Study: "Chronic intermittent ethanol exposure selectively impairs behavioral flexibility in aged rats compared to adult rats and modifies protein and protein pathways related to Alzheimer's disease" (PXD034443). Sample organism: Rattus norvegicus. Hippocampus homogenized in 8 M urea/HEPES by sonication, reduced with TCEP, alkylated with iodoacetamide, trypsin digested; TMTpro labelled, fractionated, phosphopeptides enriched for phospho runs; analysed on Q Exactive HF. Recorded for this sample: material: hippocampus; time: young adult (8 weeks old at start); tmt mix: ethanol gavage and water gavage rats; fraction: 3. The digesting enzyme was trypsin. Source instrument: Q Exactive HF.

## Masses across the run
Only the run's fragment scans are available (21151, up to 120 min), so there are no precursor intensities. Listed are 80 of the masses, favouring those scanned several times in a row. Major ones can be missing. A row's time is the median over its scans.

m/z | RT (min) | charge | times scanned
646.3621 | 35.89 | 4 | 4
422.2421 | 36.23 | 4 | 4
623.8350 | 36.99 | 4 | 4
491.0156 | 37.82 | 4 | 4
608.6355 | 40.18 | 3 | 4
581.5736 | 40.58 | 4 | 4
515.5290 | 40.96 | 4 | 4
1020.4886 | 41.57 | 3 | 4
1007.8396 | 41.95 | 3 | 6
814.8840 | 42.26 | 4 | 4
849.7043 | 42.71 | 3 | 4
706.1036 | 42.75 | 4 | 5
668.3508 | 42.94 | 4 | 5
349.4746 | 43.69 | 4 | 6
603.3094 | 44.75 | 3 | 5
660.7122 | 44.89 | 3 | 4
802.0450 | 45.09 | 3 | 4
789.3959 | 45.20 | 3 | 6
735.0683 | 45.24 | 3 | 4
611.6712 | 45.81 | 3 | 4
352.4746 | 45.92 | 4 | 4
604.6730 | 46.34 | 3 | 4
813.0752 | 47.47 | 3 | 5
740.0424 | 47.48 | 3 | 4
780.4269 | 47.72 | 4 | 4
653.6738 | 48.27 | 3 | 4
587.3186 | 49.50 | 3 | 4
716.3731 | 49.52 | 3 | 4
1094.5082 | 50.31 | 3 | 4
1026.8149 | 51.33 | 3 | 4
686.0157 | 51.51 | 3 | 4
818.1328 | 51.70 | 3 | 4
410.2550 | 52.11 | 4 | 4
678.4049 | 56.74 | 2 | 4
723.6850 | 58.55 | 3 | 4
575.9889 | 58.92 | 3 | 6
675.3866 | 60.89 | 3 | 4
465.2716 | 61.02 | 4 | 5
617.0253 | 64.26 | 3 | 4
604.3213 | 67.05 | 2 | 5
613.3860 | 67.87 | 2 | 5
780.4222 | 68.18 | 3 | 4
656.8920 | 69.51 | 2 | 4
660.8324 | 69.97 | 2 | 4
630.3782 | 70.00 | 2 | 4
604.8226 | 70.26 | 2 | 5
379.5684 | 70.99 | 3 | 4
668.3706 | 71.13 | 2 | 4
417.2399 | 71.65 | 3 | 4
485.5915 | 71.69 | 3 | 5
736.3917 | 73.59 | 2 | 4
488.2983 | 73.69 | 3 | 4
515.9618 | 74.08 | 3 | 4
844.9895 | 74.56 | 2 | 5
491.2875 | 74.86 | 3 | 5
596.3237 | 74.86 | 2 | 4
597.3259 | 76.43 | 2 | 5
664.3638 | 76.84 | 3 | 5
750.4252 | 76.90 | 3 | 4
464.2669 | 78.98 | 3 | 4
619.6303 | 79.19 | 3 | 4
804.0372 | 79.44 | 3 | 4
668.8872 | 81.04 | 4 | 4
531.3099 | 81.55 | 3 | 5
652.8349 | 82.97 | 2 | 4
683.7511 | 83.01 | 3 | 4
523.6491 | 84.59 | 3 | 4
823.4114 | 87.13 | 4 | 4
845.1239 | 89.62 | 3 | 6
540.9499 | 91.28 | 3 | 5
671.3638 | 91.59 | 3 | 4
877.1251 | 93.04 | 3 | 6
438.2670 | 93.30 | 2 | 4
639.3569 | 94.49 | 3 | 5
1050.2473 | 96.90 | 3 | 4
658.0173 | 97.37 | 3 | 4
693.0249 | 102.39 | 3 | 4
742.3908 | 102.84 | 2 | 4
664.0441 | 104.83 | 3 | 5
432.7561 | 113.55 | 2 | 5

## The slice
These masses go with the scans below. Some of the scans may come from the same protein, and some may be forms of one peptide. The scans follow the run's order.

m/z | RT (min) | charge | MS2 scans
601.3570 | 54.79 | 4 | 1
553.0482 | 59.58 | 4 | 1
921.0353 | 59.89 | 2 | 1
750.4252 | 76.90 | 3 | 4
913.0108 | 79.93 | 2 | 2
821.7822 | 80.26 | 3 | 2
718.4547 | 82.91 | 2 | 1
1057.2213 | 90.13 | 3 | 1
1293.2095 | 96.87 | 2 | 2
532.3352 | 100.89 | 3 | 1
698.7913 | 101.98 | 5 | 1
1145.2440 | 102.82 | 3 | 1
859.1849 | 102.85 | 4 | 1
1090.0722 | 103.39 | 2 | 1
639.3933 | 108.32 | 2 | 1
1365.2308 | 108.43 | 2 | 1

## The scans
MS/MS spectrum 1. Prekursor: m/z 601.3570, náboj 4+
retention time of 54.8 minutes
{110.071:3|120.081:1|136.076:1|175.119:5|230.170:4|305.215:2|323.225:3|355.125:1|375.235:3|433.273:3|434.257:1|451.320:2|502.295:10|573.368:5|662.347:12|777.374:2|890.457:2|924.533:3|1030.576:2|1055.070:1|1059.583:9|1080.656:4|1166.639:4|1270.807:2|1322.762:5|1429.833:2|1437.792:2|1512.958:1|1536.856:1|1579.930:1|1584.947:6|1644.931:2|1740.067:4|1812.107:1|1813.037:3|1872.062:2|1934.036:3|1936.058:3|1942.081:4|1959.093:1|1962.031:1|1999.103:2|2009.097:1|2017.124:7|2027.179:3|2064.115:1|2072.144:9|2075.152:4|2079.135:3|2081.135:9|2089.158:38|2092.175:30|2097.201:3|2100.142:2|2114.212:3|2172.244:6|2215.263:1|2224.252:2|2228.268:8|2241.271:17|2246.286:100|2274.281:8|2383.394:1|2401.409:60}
Proposed peptide: (tmtpro)-EK(tmtpro)VDK(tmtpro)LDASESLR
Estimated confidence: high, 90%
What each peak is: 175.119: y(1)+ | 375.235: y(3)+ | 662.347: y(6)+ | 777.374: y(7)+ | 890.457: y(8)+ | 1322.762: y(9)+ | 1437.792: y(10)+ | 1536.856: y(11)+ | 434.257: b(1)+ | 1080.656: b(4)+ | 1512.958: b(5)+ | 1812.107: b(8)+ | 2097.201: b(11)-H2O+ | 305.215: cleaved tag

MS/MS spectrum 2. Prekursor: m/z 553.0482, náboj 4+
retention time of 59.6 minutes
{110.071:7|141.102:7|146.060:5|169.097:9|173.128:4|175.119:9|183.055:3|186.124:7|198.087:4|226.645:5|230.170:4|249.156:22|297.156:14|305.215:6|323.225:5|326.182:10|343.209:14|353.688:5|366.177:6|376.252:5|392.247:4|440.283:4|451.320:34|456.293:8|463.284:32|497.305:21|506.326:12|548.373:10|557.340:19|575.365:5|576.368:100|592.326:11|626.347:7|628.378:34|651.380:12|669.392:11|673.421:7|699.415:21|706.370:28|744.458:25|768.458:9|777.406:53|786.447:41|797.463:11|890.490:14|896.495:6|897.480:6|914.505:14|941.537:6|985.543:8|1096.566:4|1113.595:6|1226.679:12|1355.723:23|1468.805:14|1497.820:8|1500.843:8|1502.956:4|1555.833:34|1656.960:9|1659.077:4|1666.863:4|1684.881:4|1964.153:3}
Proposed peptide: (tmtpro)-YE(cam)SLELC(cam)RPVLQQGR
Estimated confidence: very low, 25%
Next best: (tmtpro)-YESLE(cam)LC(cam)RPVLQQGR [very low, 15%]
Localization is not certain.
What each peak is (top candidate): 175.119: y(1)+ | 797.463: y(7)+ | 1113.595: y(9)+ | 1226.679: y(10)+ | 1355.723: y(11)+ | 1468.805: y(12)+ | 1555.833: y(13)+ | 440.283: a(1)+ | 626.347: a(2)+ | 305.215: cleaved tag

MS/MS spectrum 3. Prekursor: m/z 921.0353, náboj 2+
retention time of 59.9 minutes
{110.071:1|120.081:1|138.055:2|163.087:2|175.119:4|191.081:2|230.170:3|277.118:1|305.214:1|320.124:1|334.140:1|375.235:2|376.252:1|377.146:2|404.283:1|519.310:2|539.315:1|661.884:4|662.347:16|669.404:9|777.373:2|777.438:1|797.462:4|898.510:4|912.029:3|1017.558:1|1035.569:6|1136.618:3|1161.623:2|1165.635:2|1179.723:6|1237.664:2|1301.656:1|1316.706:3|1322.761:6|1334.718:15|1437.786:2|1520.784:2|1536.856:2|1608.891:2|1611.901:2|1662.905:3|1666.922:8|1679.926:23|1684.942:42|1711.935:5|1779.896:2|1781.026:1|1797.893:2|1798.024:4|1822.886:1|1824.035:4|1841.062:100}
Compared with scan 1, this peptide measures about 561.34 Da lighter. The peaks in common include scan 1's y(1)+, y(3)+, y(6)+, y(7)+, y(9)+ and y(10)+. Shifted by that mass: scan 1's b(4)+ to 519.310 (b(2)+ here).
Proposed peptide: (tmtpro)-VDK(tmtpro)LDASESLR
Estimated confidence: very high, 99%
What each peak is: 175.119: y(1)+ | 375.235: y(3)+ | 662.347: y(6)+ | 777.373: y(7)+ | 1322.761: y(9)+ | 661.884: y(9)++ | 1437.786: y(10)+ | 404.283: b(1)+ | 519.310: b(2)+ | 1179.723: b(5)+ | 669.404: b(7)++ | 777.438: b(9)++ | 912.029: precursor-H2O++ | 1841.062: precursor+ | 305.214: cleaved tag

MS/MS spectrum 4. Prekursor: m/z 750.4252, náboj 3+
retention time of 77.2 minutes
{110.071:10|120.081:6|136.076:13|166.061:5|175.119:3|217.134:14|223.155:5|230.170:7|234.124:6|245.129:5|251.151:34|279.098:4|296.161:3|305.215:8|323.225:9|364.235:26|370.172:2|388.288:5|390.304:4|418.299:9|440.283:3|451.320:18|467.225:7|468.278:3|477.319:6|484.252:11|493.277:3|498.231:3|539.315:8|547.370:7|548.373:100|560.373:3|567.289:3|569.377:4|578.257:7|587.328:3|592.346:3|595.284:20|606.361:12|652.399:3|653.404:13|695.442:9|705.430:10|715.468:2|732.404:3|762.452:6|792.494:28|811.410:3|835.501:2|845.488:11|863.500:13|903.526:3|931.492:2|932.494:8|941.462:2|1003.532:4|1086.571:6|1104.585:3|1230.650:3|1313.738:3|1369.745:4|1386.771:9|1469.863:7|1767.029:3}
Proposed peptide: LHIIEVGTPPTGNQPFPK(tmtpro)
Estimated confidence: very high, 99%
What each peak is: 451.320: y(1)+ | 548.373: y(2)+ | 695.442: y(3)+ | 792.494: y(4)+ | 1386.771: y(10)+ | 251.151: b(2)+ | 364.235: b(3)+ | 477.319: b(4)+ | 606.361: b(5)+ | 705.430: b(6)+ | 762.452: b(7)+ | 863.500: b(8)+ | 903.526: y(5)-NH3+ | 1369.745: y(10)-NH3+ | 845.488: b(8)-H2O+ | 223.155: a(2)+ | 835.501: a(8)+ | 217.134: int(PF-CO) | 245.129: int(PF) | 296.161: int(TPP) | 370.172: int(PTGN) | 467.225: int(PPTGN) | 493.277: int(HIIE) | 498.231: int(PTGNQ) | 595.284: int(PPTGNQ) | 110.071: immonium H | 120.081: immonium F | 305.215: cleaved tag

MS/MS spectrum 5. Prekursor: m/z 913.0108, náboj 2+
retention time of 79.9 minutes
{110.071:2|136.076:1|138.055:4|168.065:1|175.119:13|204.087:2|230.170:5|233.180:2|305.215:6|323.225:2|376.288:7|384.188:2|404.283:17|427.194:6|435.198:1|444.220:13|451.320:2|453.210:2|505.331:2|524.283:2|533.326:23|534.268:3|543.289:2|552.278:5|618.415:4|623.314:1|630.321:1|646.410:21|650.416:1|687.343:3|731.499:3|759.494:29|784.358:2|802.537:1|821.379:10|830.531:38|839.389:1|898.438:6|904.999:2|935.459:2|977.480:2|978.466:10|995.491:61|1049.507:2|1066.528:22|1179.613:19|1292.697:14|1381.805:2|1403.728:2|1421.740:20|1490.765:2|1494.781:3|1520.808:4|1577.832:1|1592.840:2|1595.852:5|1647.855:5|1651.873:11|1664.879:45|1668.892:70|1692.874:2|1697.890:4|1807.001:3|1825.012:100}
Proposed peptide: (tmtpro)-VEILAPPNGSVPGDR
Estimated confidence: very high, 99%
What each peak is: 175.119: y(1)+ | 444.220: y(4)+ | 543.289: y(5)+ | 630.321: y(6)+ | 687.343: y(7)+ | 898.438: y(9)+ | 995.491: y(10)+ | 1066.528: y(11)+ | 1179.613: y(12)+ | 1292.697: y(13)+ | 1421.740: y(14)+ | 404.283: b(1)+ | 533.326: b(2)+ | 646.410: b(3)+ | 759.494: b(4)+ | 830.531: b(5)+ | 1381.805: b(11)+ | 427.194: y(4)-NH3+ | 784.358: y(8)-NH3+ | 977.480: y(10)-H2O+ | 978.466: y(10)-NH3+ | 1049.507: y(11)-NH3+ | 1403.728: y(14)-H2O+ | 376.288: a(1)+ | 505.331: a(2)+ | 618.415: a(3)+ | 731.499: a(4)+ | 802.537: a(5)+ | 1825.012: precursor+ | 453.210: int(PPNGS) | 552.278: int(PPNGSV) | 305.215: cleaved tag

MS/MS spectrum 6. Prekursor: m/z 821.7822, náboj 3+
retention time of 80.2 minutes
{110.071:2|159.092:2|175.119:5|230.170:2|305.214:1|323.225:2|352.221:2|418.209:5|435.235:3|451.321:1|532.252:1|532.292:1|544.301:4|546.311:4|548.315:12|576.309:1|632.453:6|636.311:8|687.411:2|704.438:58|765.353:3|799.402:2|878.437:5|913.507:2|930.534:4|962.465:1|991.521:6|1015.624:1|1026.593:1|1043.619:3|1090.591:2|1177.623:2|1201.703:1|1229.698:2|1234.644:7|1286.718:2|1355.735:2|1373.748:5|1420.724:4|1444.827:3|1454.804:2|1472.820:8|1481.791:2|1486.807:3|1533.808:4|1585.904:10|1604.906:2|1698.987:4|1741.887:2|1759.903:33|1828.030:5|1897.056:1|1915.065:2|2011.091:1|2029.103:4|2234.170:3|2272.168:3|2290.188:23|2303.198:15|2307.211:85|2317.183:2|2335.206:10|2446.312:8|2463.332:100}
Proposed peptide: RK(tmtpro)DPELWGSVLLESNPYR
Estimated confidence: very high, 99%
What each peak is: 175.119: y(1)+ | 435.235: y(3)+ | 636.311: y(5)+ | 765.353: y(6)+ | 878.437: y(7)+ | 991.521: y(8)+ | 1090.591: y(9)+ | 1177.623: y(10)+ | 1234.644: y(11)+ | 1420.724: y(12)+ | 1533.808: y(13)+ | 1759.903: y(15)+ | 704.438: b(3)+ | 930.534: b(5)+ | 1043.619: b(6)+ | 1229.698: b(7)+ | 1286.718: b(8)+ | 1373.748: b(9)+ | 1472.820: b(10)+ | 1585.904: b(11)+ | 1698.987: b(12)+ | 1828.030: b(13)+ | 1915.065: b(14)+ | 2029.103: b(15)+ | 418.209: y(3)-NH3+ | 532.252: y(4)-NH3+ | 1741.887: y(15)-H2O+ | 2290.188: y(17)-NH3+ | 687.411: b(3)-NH3+ | 913.507: b(5)-NH3+ | 1026.593: b(6)-NH3+ | 1355.735: b(9)-H2O+ | 1454.804: b(10)-H2O+ | 1897.056: b(14)-H2O+ | 2011.091: b(15)-H2O+ | 1015.624: a(6)+ | 1201.703: a(7)+ | 1444.827: a(10)+ | 2463.332: precursor+ | 159.092: immonium W | 305.214: cleaved tag

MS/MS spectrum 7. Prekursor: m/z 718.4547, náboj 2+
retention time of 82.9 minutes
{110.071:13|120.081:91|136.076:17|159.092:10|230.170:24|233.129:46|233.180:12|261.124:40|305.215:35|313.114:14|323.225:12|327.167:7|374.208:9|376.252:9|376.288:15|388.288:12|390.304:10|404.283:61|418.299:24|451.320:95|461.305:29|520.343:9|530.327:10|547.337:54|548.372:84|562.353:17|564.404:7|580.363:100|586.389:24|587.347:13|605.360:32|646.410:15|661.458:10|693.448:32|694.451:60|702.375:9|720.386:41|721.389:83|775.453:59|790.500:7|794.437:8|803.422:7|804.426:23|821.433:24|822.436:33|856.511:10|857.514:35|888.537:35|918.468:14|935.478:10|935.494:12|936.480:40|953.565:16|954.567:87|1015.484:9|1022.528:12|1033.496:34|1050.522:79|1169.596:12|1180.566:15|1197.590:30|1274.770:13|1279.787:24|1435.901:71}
Proposed peptide: (tmtpro)-IEVEIPK(tmtpro)
Estimated confidence: very high, 99%
What each peak is: 451.320: y(1)+ | 548.372: y(2)+ | 661.458: y(3)+ | 790.500: y(4)+ | 418.299: b(1)+ | 547.337: b(2)+ | 646.410: b(3)+ | 775.453: b(4)+ | 888.537: b(5)+ | 390.304: a(1)+ | 1435.901: precursor+ | 305.215: cleaved tag
Probable second peptide in the scan: (tmtpro)-VGSGDTNNFPYLEK(tmtpro) (3+, m/z 717.05): 461.305: b(2)+ | 580.363: y(2)+ | 605.360: b(4)+ | 693.448: y(3)+ | 720.386: b(5)+ | 821.433: b(6)+ | 856.511: y(4)+ | 935.478: b(7)+ | 953.565: y(5)+

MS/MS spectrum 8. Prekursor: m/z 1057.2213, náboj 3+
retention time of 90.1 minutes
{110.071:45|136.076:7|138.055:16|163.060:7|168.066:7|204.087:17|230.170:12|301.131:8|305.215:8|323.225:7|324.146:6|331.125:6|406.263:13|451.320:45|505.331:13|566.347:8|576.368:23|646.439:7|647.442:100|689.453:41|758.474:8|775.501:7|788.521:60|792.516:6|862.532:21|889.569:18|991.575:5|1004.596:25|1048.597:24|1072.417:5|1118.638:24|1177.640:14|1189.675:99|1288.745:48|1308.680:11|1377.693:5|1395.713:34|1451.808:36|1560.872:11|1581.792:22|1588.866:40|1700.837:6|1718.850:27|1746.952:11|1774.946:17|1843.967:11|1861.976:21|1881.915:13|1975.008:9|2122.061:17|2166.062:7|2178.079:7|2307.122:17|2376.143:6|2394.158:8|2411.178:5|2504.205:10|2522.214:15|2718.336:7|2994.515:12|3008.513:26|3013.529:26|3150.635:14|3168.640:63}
Proposed peptide: (tmtpro)-TVALVTDNAVYHWSMEGESQPVK(tmtpro)
Estimated confidence: very high, 99%
What each peak is: 451.320: y(1)+ | 647.442: y(3)+ | 775.501: y(4)+ | 862.532: y(5)+ | 991.575: y(6)+ | 1048.597: y(7)+ | 1177.640: y(8)+ | 1308.680: y(9)+ | 1395.713: y(10)+ | 1581.792: y(11)+ | 1718.850: y(12)+ | 1881.915: y(13)+ | 2166.062: y(16)+ | 406.263: b(1)+ | 505.331: b(2)+ | 576.368: b(3)+ | 689.453: b(4)+ | 788.521: b(5)+ | 889.569: b(6)+ | 1004.596: b(7)+ | 1118.638: b(8)+ | 1189.675: b(9)+ | 1288.745: b(10)+ | 1451.808: b(11)+ | 1588.866: b(12)+ | 1774.946: b(13)+ | 1861.976: b(14)+ | 2122.061: b(16)+ | 758.474: y(4)-NH3+ | 1377.693: y(10)-H2O+ | 1700.837: y(12)-H2O+ | 1843.967: b(14)-H2O+ | 1975.008: b(15)-H2O+ | 1560.872: a(12)+ | 1746.952: a(13)+ | 301.131: int(YH) | 324.146: int(HW) | 331.125: int(TDN) | 110.071: immonium H | 136.076: immonium Y | 305.215: cleaved tag

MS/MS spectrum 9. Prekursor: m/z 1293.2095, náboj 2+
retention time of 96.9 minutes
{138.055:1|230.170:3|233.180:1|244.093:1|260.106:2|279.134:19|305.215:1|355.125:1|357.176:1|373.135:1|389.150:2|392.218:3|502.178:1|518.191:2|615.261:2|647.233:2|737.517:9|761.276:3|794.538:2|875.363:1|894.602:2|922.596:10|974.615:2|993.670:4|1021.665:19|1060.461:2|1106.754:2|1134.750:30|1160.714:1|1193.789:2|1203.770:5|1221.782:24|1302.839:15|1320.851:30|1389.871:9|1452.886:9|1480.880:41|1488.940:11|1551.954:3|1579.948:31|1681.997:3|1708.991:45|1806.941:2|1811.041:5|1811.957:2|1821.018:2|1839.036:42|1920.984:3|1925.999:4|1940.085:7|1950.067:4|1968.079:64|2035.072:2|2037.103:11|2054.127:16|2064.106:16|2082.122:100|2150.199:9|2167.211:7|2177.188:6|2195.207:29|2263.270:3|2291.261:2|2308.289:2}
Proposed peptide: (tmtpro)-K(tmtpro)GQVLSVC(cam)VEEENIIPY
Estimated confidence: very high, 99%
What each peak is: 279.134: y(2)+ | 392.218: y(3)+ | 737.517: b(1)+ | 794.538: b(2)+ | 922.596: b(3)+ | 1021.665: b(4)+ | 1134.750: b(5)+ | 1221.782: b(6)+ | 1320.851: b(7)+ | 1480.880: b(8)+ | 1579.948: b(9)+ | 1708.991: b(10)+ | 1203.770: b(6)-H2O+ | 1302.839: b(7)-H2O+ | 1821.018: b(11)-NH3+ | 1950.067: b(12)-NH3+ | 2064.106: b(13)-NH3+ | 2177.188: b(14)-NH3+ | 894.602: a(3)+ | 993.670: a(4)+ | 1106.754: a(5)+ | 1193.789: a(6)+ | 1452.886: a(8)+ | 1551.954: a(9)+ | 244.093: int(EN) | 260.106: int(VC(cam)) | 355.125: int(EEN-H2O) | 357.176: int(ENI) | 373.135: int(EEN) | 389.150: int(C(cam)VE) | 502.178: int(EEEN) | 518.191: int(C(cam)VEE) | 305.215: cleaved tag

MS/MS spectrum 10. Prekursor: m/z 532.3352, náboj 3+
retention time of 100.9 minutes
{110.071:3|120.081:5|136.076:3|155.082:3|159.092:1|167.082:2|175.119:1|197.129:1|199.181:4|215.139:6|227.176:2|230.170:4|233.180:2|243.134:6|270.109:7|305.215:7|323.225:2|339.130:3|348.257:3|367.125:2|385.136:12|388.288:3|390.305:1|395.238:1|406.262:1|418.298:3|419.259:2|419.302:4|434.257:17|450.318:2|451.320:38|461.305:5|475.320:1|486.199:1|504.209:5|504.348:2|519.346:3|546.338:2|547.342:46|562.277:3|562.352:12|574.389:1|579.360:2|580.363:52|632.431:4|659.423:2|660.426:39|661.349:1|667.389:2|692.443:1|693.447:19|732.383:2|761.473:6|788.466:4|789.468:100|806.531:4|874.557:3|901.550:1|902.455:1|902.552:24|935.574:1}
Proposed peptide: (tmtpro)-ELIELLEK(tmtpro)
Estimated confidence: very high, 99%
What each peak is: 451.320: y(1)+ | 580.363: y(2)+ | 693.447: y(3)+ | 806.531: y(4)+ | 935.574: y(5)+ | 434.257: b(1)+ | 547.342: b(2)+ | 660.426: b(3)+ | 789.468: b(4)+ | 902.552: b(5)+ | 562.352: y(2)-H2O+ | 406.262: a(1)+ | 519.346: a(2)+ | 632.431: a(3)+ | 761.473: a(4)+ | 874.557: a(5)+ | 199.181: int(LI-CO) | 215.139: int(IE-CO) | 227.176: int(LI) | 243.134: int(IE) | 305.215: cleaved tag

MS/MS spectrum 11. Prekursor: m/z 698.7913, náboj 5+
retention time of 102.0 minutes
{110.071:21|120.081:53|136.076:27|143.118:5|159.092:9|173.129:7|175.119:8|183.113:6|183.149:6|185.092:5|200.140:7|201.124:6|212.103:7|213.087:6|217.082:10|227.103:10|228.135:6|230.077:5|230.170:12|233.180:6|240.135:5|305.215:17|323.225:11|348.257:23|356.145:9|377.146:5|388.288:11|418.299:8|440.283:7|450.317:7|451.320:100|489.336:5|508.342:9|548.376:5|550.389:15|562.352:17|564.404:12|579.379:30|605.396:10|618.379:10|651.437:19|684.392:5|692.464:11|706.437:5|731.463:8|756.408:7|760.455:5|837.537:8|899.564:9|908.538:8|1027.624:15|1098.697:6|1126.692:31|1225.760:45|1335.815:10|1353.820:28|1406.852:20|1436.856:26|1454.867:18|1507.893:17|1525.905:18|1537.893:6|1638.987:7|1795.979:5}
Proposed peptide: (tmtpro)-RPLIDQVVQTALSETQDPEEVSVTVK(tmtpro)
Estimated confidence: high, 90%
What each peak is: 451.320: y(1)+ | 550.389: y(2)+ | 651.437: y(3)+ | 837.537: y(5)+ | 899.564: b(5)+ | 1027.624: b(6)+ | 1126.692: b(7)+ | 1225.760: b(8)+ | 1353.820: b(9)+ | 1454.867: b(10)+ | 1525.905: b(11)+ | 1638.987: b(12)+ | 1335.815: b(9)-H2O+ | 1436.856: b(10)-H2O+ | 1507.893: b(11)-H2O+ | 1098.697: a(7)+ | 173.129: int(LS-CO) | 183.113: int(LS-H2O) | 185.092: int(DP-CO) | 200.140: int(QV-CO) | 201.124: int(LS) | 213.087: int(DP) | 217.082: int(SE) | 227.103: int(PE) | 228.135: int(QV) | 356.145: int(PEE) | 305.215: cleaved tag

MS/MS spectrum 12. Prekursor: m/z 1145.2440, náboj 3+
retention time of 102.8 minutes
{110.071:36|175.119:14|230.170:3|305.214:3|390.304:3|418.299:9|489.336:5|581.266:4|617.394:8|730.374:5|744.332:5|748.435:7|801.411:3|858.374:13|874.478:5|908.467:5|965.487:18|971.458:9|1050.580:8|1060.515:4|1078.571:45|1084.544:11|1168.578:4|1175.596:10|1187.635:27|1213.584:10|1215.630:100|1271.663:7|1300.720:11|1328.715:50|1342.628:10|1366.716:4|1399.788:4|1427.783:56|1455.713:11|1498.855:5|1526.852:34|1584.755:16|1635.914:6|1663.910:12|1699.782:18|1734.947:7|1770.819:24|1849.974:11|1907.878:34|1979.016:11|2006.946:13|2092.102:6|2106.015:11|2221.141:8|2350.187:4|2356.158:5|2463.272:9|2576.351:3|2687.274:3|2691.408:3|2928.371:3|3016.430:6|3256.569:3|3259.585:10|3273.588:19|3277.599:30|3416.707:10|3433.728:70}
Proposed peptide: (tmtpro)-LAQMC(cam)GLHIVVHADELEELINYYQDR
Estimated confidence: very high, 99%
What each peak is: 175.119: y(1)+ | 581.266: y(4)+ | 744.332: y(5)+ | 858.374: y(6)+ | 971.458: y(7)+ | 1084.544: y(8)+ | 1213.584: y(9)+ | 1342.628: y(10)+ | 1455.713: y(11)+ | 1584.755: y(12)+ | 1699.782: y(13)+ | 1770.819: y(14)+ | 1907.878: y(15)+ | 2006.946: y(16)+ | 2106.015: y(17)+ | 2356.158: y(19)+ | 3016.430: y(25)+ | 418.299: b(1)+ | 489.336: b(2)+ | 617.394: b(3)+ | 748.435: b(4)+ | 908.467: b(5)+ | 965.487: b(6)+ | 1078.571: b(7)+ | 1215.630: b(8)+ | 1328.715: b(9)+ | 1427.783: b(10)+ | 1526.852: b(11)+ | 1663.910: b(12)+ | 1734.947: b(13)+ | 1849.974: b(14)+ | 1979.016: b(15)+ | 2092.102: b(16)+ | 2221.141: b(17)+ | 2350.187: b(18)+ | 1175.596: b(18)++ | 2463.272: b(19)+ | 2576.351: b(20)+ | 3259.585: b(25)+ | 2928.371: y(24)-NH3+ | 390.304: a(1)+ | 1050.580: a(7)+ | 1187.635: a(8)+ | 1300.720: a(9)+ | 1399.788: a(10)+ | 1498.855: a(11)+ | 1635.914: a(12)+ | 3433.728: precursor+ | 110.071: immonium H | 305.214: cleaved tag

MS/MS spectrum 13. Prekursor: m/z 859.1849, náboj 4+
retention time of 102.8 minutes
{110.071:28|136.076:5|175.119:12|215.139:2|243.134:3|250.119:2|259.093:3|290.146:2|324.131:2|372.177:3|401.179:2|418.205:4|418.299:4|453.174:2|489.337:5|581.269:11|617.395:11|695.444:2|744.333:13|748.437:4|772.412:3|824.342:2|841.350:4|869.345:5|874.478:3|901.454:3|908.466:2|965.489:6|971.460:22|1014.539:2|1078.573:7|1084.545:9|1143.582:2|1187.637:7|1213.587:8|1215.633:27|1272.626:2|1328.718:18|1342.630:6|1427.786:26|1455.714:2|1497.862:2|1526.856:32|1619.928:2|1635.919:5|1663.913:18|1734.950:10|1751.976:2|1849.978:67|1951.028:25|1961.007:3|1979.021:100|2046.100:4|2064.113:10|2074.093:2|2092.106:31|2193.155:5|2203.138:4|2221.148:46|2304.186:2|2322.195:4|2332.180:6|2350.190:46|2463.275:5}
Same neutral mass as scan 12, at another charge and at about the same time. Shared peaks include scan 12's y(1)+, y(4)+, y(5)+, y(7)+, y(8)+, y(9)+, y(10)+ and y(11)+.
Proposed peptide: (tmtpro)-LAQMC(cam)GLHIVVHADELEELINYYQDR
Estimated confidence: very high, 99%
What each peak is: 175.119: y(1)+ | 290.146: y(2)+ | 418.205: y(3)+ | 581.269: y(4)+ | 744.333: y(5)+ | 971.460: y(7)+ | 1084.545: y(8)+ | 1213.587: y(9)+ | 1342.630: y(10)+ | 1455.714: y(11)+ | 418.299: b(1)+ | 489.337: b(2)+ | 617.395: b(3)+ | 748.437: b(4)+ | 908.466: b(5)+ | 965.489: b(6)+ | 1078.573: b(7)+ | 1215.633: b(8)+ | 1328.718: b(9)+ | 1427.786: b(10)+ | 1526.856: b(11)+ | 1663.913: b(12)+ | 1734.950: b(13)+ | 1849.978: b(14)+ | 1979.021: b(15)+ | 2092.106: b(16)+ | 2221.148: b(17)+ | 2350.190: b(18)+ | 2463.275: b(19)+ | 401.179: y(3)-NH3+ | 841.350: y(6)-NH3+ | 1961.007: b(15)-H2O+ | 2074.093: b(16)-H2O+ | 2203.138: b(17)-H2O+ | 2332.180: b(18)-H2O+ | 1187.637: a(8)+ | 1635.919: a(12)+ | 1951.028: a(15)+ | 2064.113: a(16)+ | 2193.155: a(17)+ | 2322.195: a(18)+ | 215.139: int(EL-CO) | 243.134: int(EL) | 259.093: int(EE) | 324.131: int(HAD) | 372.177: int(ELE) | 453.174: int(HADE) | 110.071: immonium H | 136.076: immonium Y

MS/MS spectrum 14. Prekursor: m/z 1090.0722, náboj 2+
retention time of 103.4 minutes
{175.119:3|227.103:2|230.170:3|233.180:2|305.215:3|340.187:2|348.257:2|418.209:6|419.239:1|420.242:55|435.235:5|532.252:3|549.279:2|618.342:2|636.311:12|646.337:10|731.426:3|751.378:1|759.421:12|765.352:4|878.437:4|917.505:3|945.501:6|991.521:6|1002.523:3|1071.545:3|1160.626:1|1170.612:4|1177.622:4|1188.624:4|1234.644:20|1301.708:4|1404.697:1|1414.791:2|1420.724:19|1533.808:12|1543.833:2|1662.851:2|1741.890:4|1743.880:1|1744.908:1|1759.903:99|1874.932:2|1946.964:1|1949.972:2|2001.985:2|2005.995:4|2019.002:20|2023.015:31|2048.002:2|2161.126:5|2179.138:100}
Compared with scan 6, this peptide measures about 284.19 Da lighter. The peaks in common include scan 6's y(6)+, y(7)+, y(8)+, y(10)+, y(11)+, y(12)+, y(13)+ and y(15)+. Moved by the same mass: that scan's b(3)+ to 420.242 (b(1)+ here), b(5)+ to 646.337 (b(3)+ here), b(6)+ to 759.421 (b(4)+ here), b(7)+ to 945.501 (b(5)+ here), b(8)+ to 1002.523 (b(6)+ here).
Proposed peptide: (tmtpro)-DPELWGSVLLESNPYR
Estimated confidence: very high, 99%
What each peak is: 175.119: y(1)+ | 435.235: y(3)+ | 549.279: y(4)+ | 636.311: y(5)+ | 765.352: y(6)+ | 878.437: y(7)+ | 991.521: y(8)+ | 1177.622: y(10)+ | 1234.644: y(11)+ | 1420.724: y(12)+ | 1533.808: y(13)+ | 1662.851: y(14)+ | 1759.903: y(15)+ | 420.242: b(1)+ | 646.337: b(3)+ | 759.421: b(4)+ | 945.501: b(5)+ | 1002.523: b(6)+ | 1188.624: b(8)+ | 1301.708: b(9)+ | 1414.791: b(10)+ | 1543.833: b(11)+ | 1744.908: b(13)+ | 418.209: y(3)-NH3+ | 532.252: y(4)-NH3+ | 1741.890: y(15)-H2O+ | 1071.545: b(7)-H2O+ | 1170.612: b(8)-H2O+ | 618.342: a(3)+ | 731.426: a(4)+ | 917.505: a(5)+ | 1160.626: a(8)+ | 2179.138: precursor+ | 227.103: int(PE) | 340.187: int(PEL) | 305.215: cleaved tag

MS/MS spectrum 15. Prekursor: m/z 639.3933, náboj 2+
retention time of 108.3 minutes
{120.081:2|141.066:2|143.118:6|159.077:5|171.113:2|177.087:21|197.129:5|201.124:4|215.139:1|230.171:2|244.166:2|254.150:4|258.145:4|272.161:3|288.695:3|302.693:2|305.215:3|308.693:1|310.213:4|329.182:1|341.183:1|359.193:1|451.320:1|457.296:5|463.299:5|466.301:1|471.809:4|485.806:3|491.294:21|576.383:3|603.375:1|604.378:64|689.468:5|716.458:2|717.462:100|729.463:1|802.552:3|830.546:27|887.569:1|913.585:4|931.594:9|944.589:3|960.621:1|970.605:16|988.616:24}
Proposed peptide: (tmtpro)-WLLLTGISA
Estimated confidence: very high, 99%
What each peak is: 177.087: y(2)+ | 491.294: b(1)+ | 604.378: b(2)+ | 717.462: b(3)+ | 830.546: b(4)+ | 931.594: b(5)+ | 988.616: b(6)+ | 159.077: y(2)-H2O+ | 272.161: y(3)-H2O+ | 329.182: y(4)-H2O+ | 913.585: b(5)-H2O+ | 970.605: b(6)-H2O+ | 463.299: a(1)+ | 576.383: a(2)+ | 689.468: a(3)+ | 802.552: a(4)+ | 960.621: a(6)+ | 143.118: int(GI-CO) | 171.113: int(GI) | 197.129: int(LT-H2O) | 201.124: int(IS) | 215.139: int(LT) | 258.145: int(GIS) | 359.193: int(TGIS) | 305.215: cleaved tag

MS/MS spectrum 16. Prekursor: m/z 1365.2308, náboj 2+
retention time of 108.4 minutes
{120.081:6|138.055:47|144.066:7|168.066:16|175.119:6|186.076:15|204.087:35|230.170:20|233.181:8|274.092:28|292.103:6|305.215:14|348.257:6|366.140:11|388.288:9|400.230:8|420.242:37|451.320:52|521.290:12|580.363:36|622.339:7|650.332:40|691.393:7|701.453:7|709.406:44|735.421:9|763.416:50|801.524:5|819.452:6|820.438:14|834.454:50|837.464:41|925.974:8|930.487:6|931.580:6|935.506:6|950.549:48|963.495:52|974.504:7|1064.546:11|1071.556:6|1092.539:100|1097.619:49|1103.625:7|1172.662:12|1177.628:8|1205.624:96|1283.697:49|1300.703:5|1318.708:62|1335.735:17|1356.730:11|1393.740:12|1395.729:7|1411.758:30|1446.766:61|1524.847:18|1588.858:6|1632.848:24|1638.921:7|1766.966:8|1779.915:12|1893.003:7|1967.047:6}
Proposed peptide: (tmtpro)-DTELAEELLQWFLQEEK(tmtpro)
Estimated confidence: very high, 99%
What each peak is: 451.320: y(1)+ | 580.363: y(2)+ | 709.406: y(3)+ | 837.464: y(4)+ | 950.549: y(5)+ | 1097.619: y(6)+ | 1283.697: y(7)+ | 1411.758: y(8)+ | 1524.847: y(9)+ | 1766.966: y(11)+ | 1967.047: y(13)+ | 420.242: b(1)+ | 521.290: b(2)+ | 650.332: b(3)+ | 763.416: b(4)+ | 834.454: b(5)+ | 963.495: b(6)+ | 1092.539: b(7)+ | 1205.624: b(8)+ | 1318.708: b(9)+ | 1446.766: b(10)+ | 1632.848: b(11)+ | 1779.915: b(12)+ | 1893.003: b(13)+ | 691.393: y(3)-H2O+ | 819.452: y(4)-H2O+ | 820.438: y(4)-NH3+ | 1393.740: y(8)-H2O+ | 1300.703: b(9)-H2O+ | 622.339: a(3)+ | 735.421: a(4)+ | 935.506: a(6)+ | 1064.546: a(7)+ | 1177.628: a(8)+ | 1356.730: precursor-NH3++ | 120.081: immonium F | 305.215: cleaved tag

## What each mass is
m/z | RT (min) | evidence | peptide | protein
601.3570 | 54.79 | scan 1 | (tmtpro)-EK(tmtpro)VDK(tmtpro)LDASESLR | a variant or close relative of Cltc
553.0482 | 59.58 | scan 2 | (tmtpro)-YE(cam)SLELC(cam)RPVLQQGR (only a guess) | Cltc, if the peptide is right
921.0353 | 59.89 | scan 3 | (tmtpro)-VDK(tmtpro)LDASESLR | Cltc
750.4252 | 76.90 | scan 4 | LHIIEVGTPPTGNQPFPK(tmtpro) | Cltc
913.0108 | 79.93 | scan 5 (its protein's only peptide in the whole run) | (tmtpro)-VEILAPPNGSVPGDR | Aimp1 (rests on one peptide)
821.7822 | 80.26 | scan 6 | RK(tmtpro)DPELWGSVLLESNPYR | Cltc
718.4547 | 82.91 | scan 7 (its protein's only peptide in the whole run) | (tmtpro)-IEVEIPK(tmtpro) | Leo1 (rests on one peptide)
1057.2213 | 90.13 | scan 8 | (tmtpro)-TVALVTDNAVYHWSMEGESQPVK(tmtpro) | Cltc
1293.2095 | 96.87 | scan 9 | (tmtpro)-K(tmtpro)GQVLSVC(cam)VEEENIIPY | Cltc
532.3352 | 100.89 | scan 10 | (tmtpro)-ELIELLEK(tmtpro) | Cltc
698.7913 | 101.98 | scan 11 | (tmtpro)-RPLIDQVVQTALSETQDPEEVSVTVK(tmtpro) | Cltc
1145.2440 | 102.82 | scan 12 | (tmtpro)-LAQMC(cam)GLHIVVHADELEELINYYQDR | Cltc
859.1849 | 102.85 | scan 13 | (tmtpro)-LAQMC(cam)GLHIVVHADELEELINYYQDR | Cltc
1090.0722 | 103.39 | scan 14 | (tmtpro)-DPELWGSVLLESNPYR | Cltc
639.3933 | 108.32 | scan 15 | (tmtpro)-WLLLTGISA | Cltc
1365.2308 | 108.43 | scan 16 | (tmtpro)-DTELAEELLQWFLQEEK(tmtpro) | Cltc

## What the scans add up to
- Scans 1, 3, 4, 6, 8, 9, 10, 11, 12, 13, 14, 15 and 16: 12 peptides of Clathrin heavy chain 1 (Cltc, P11442) or of its close relatives. Scan 2 may belong here too.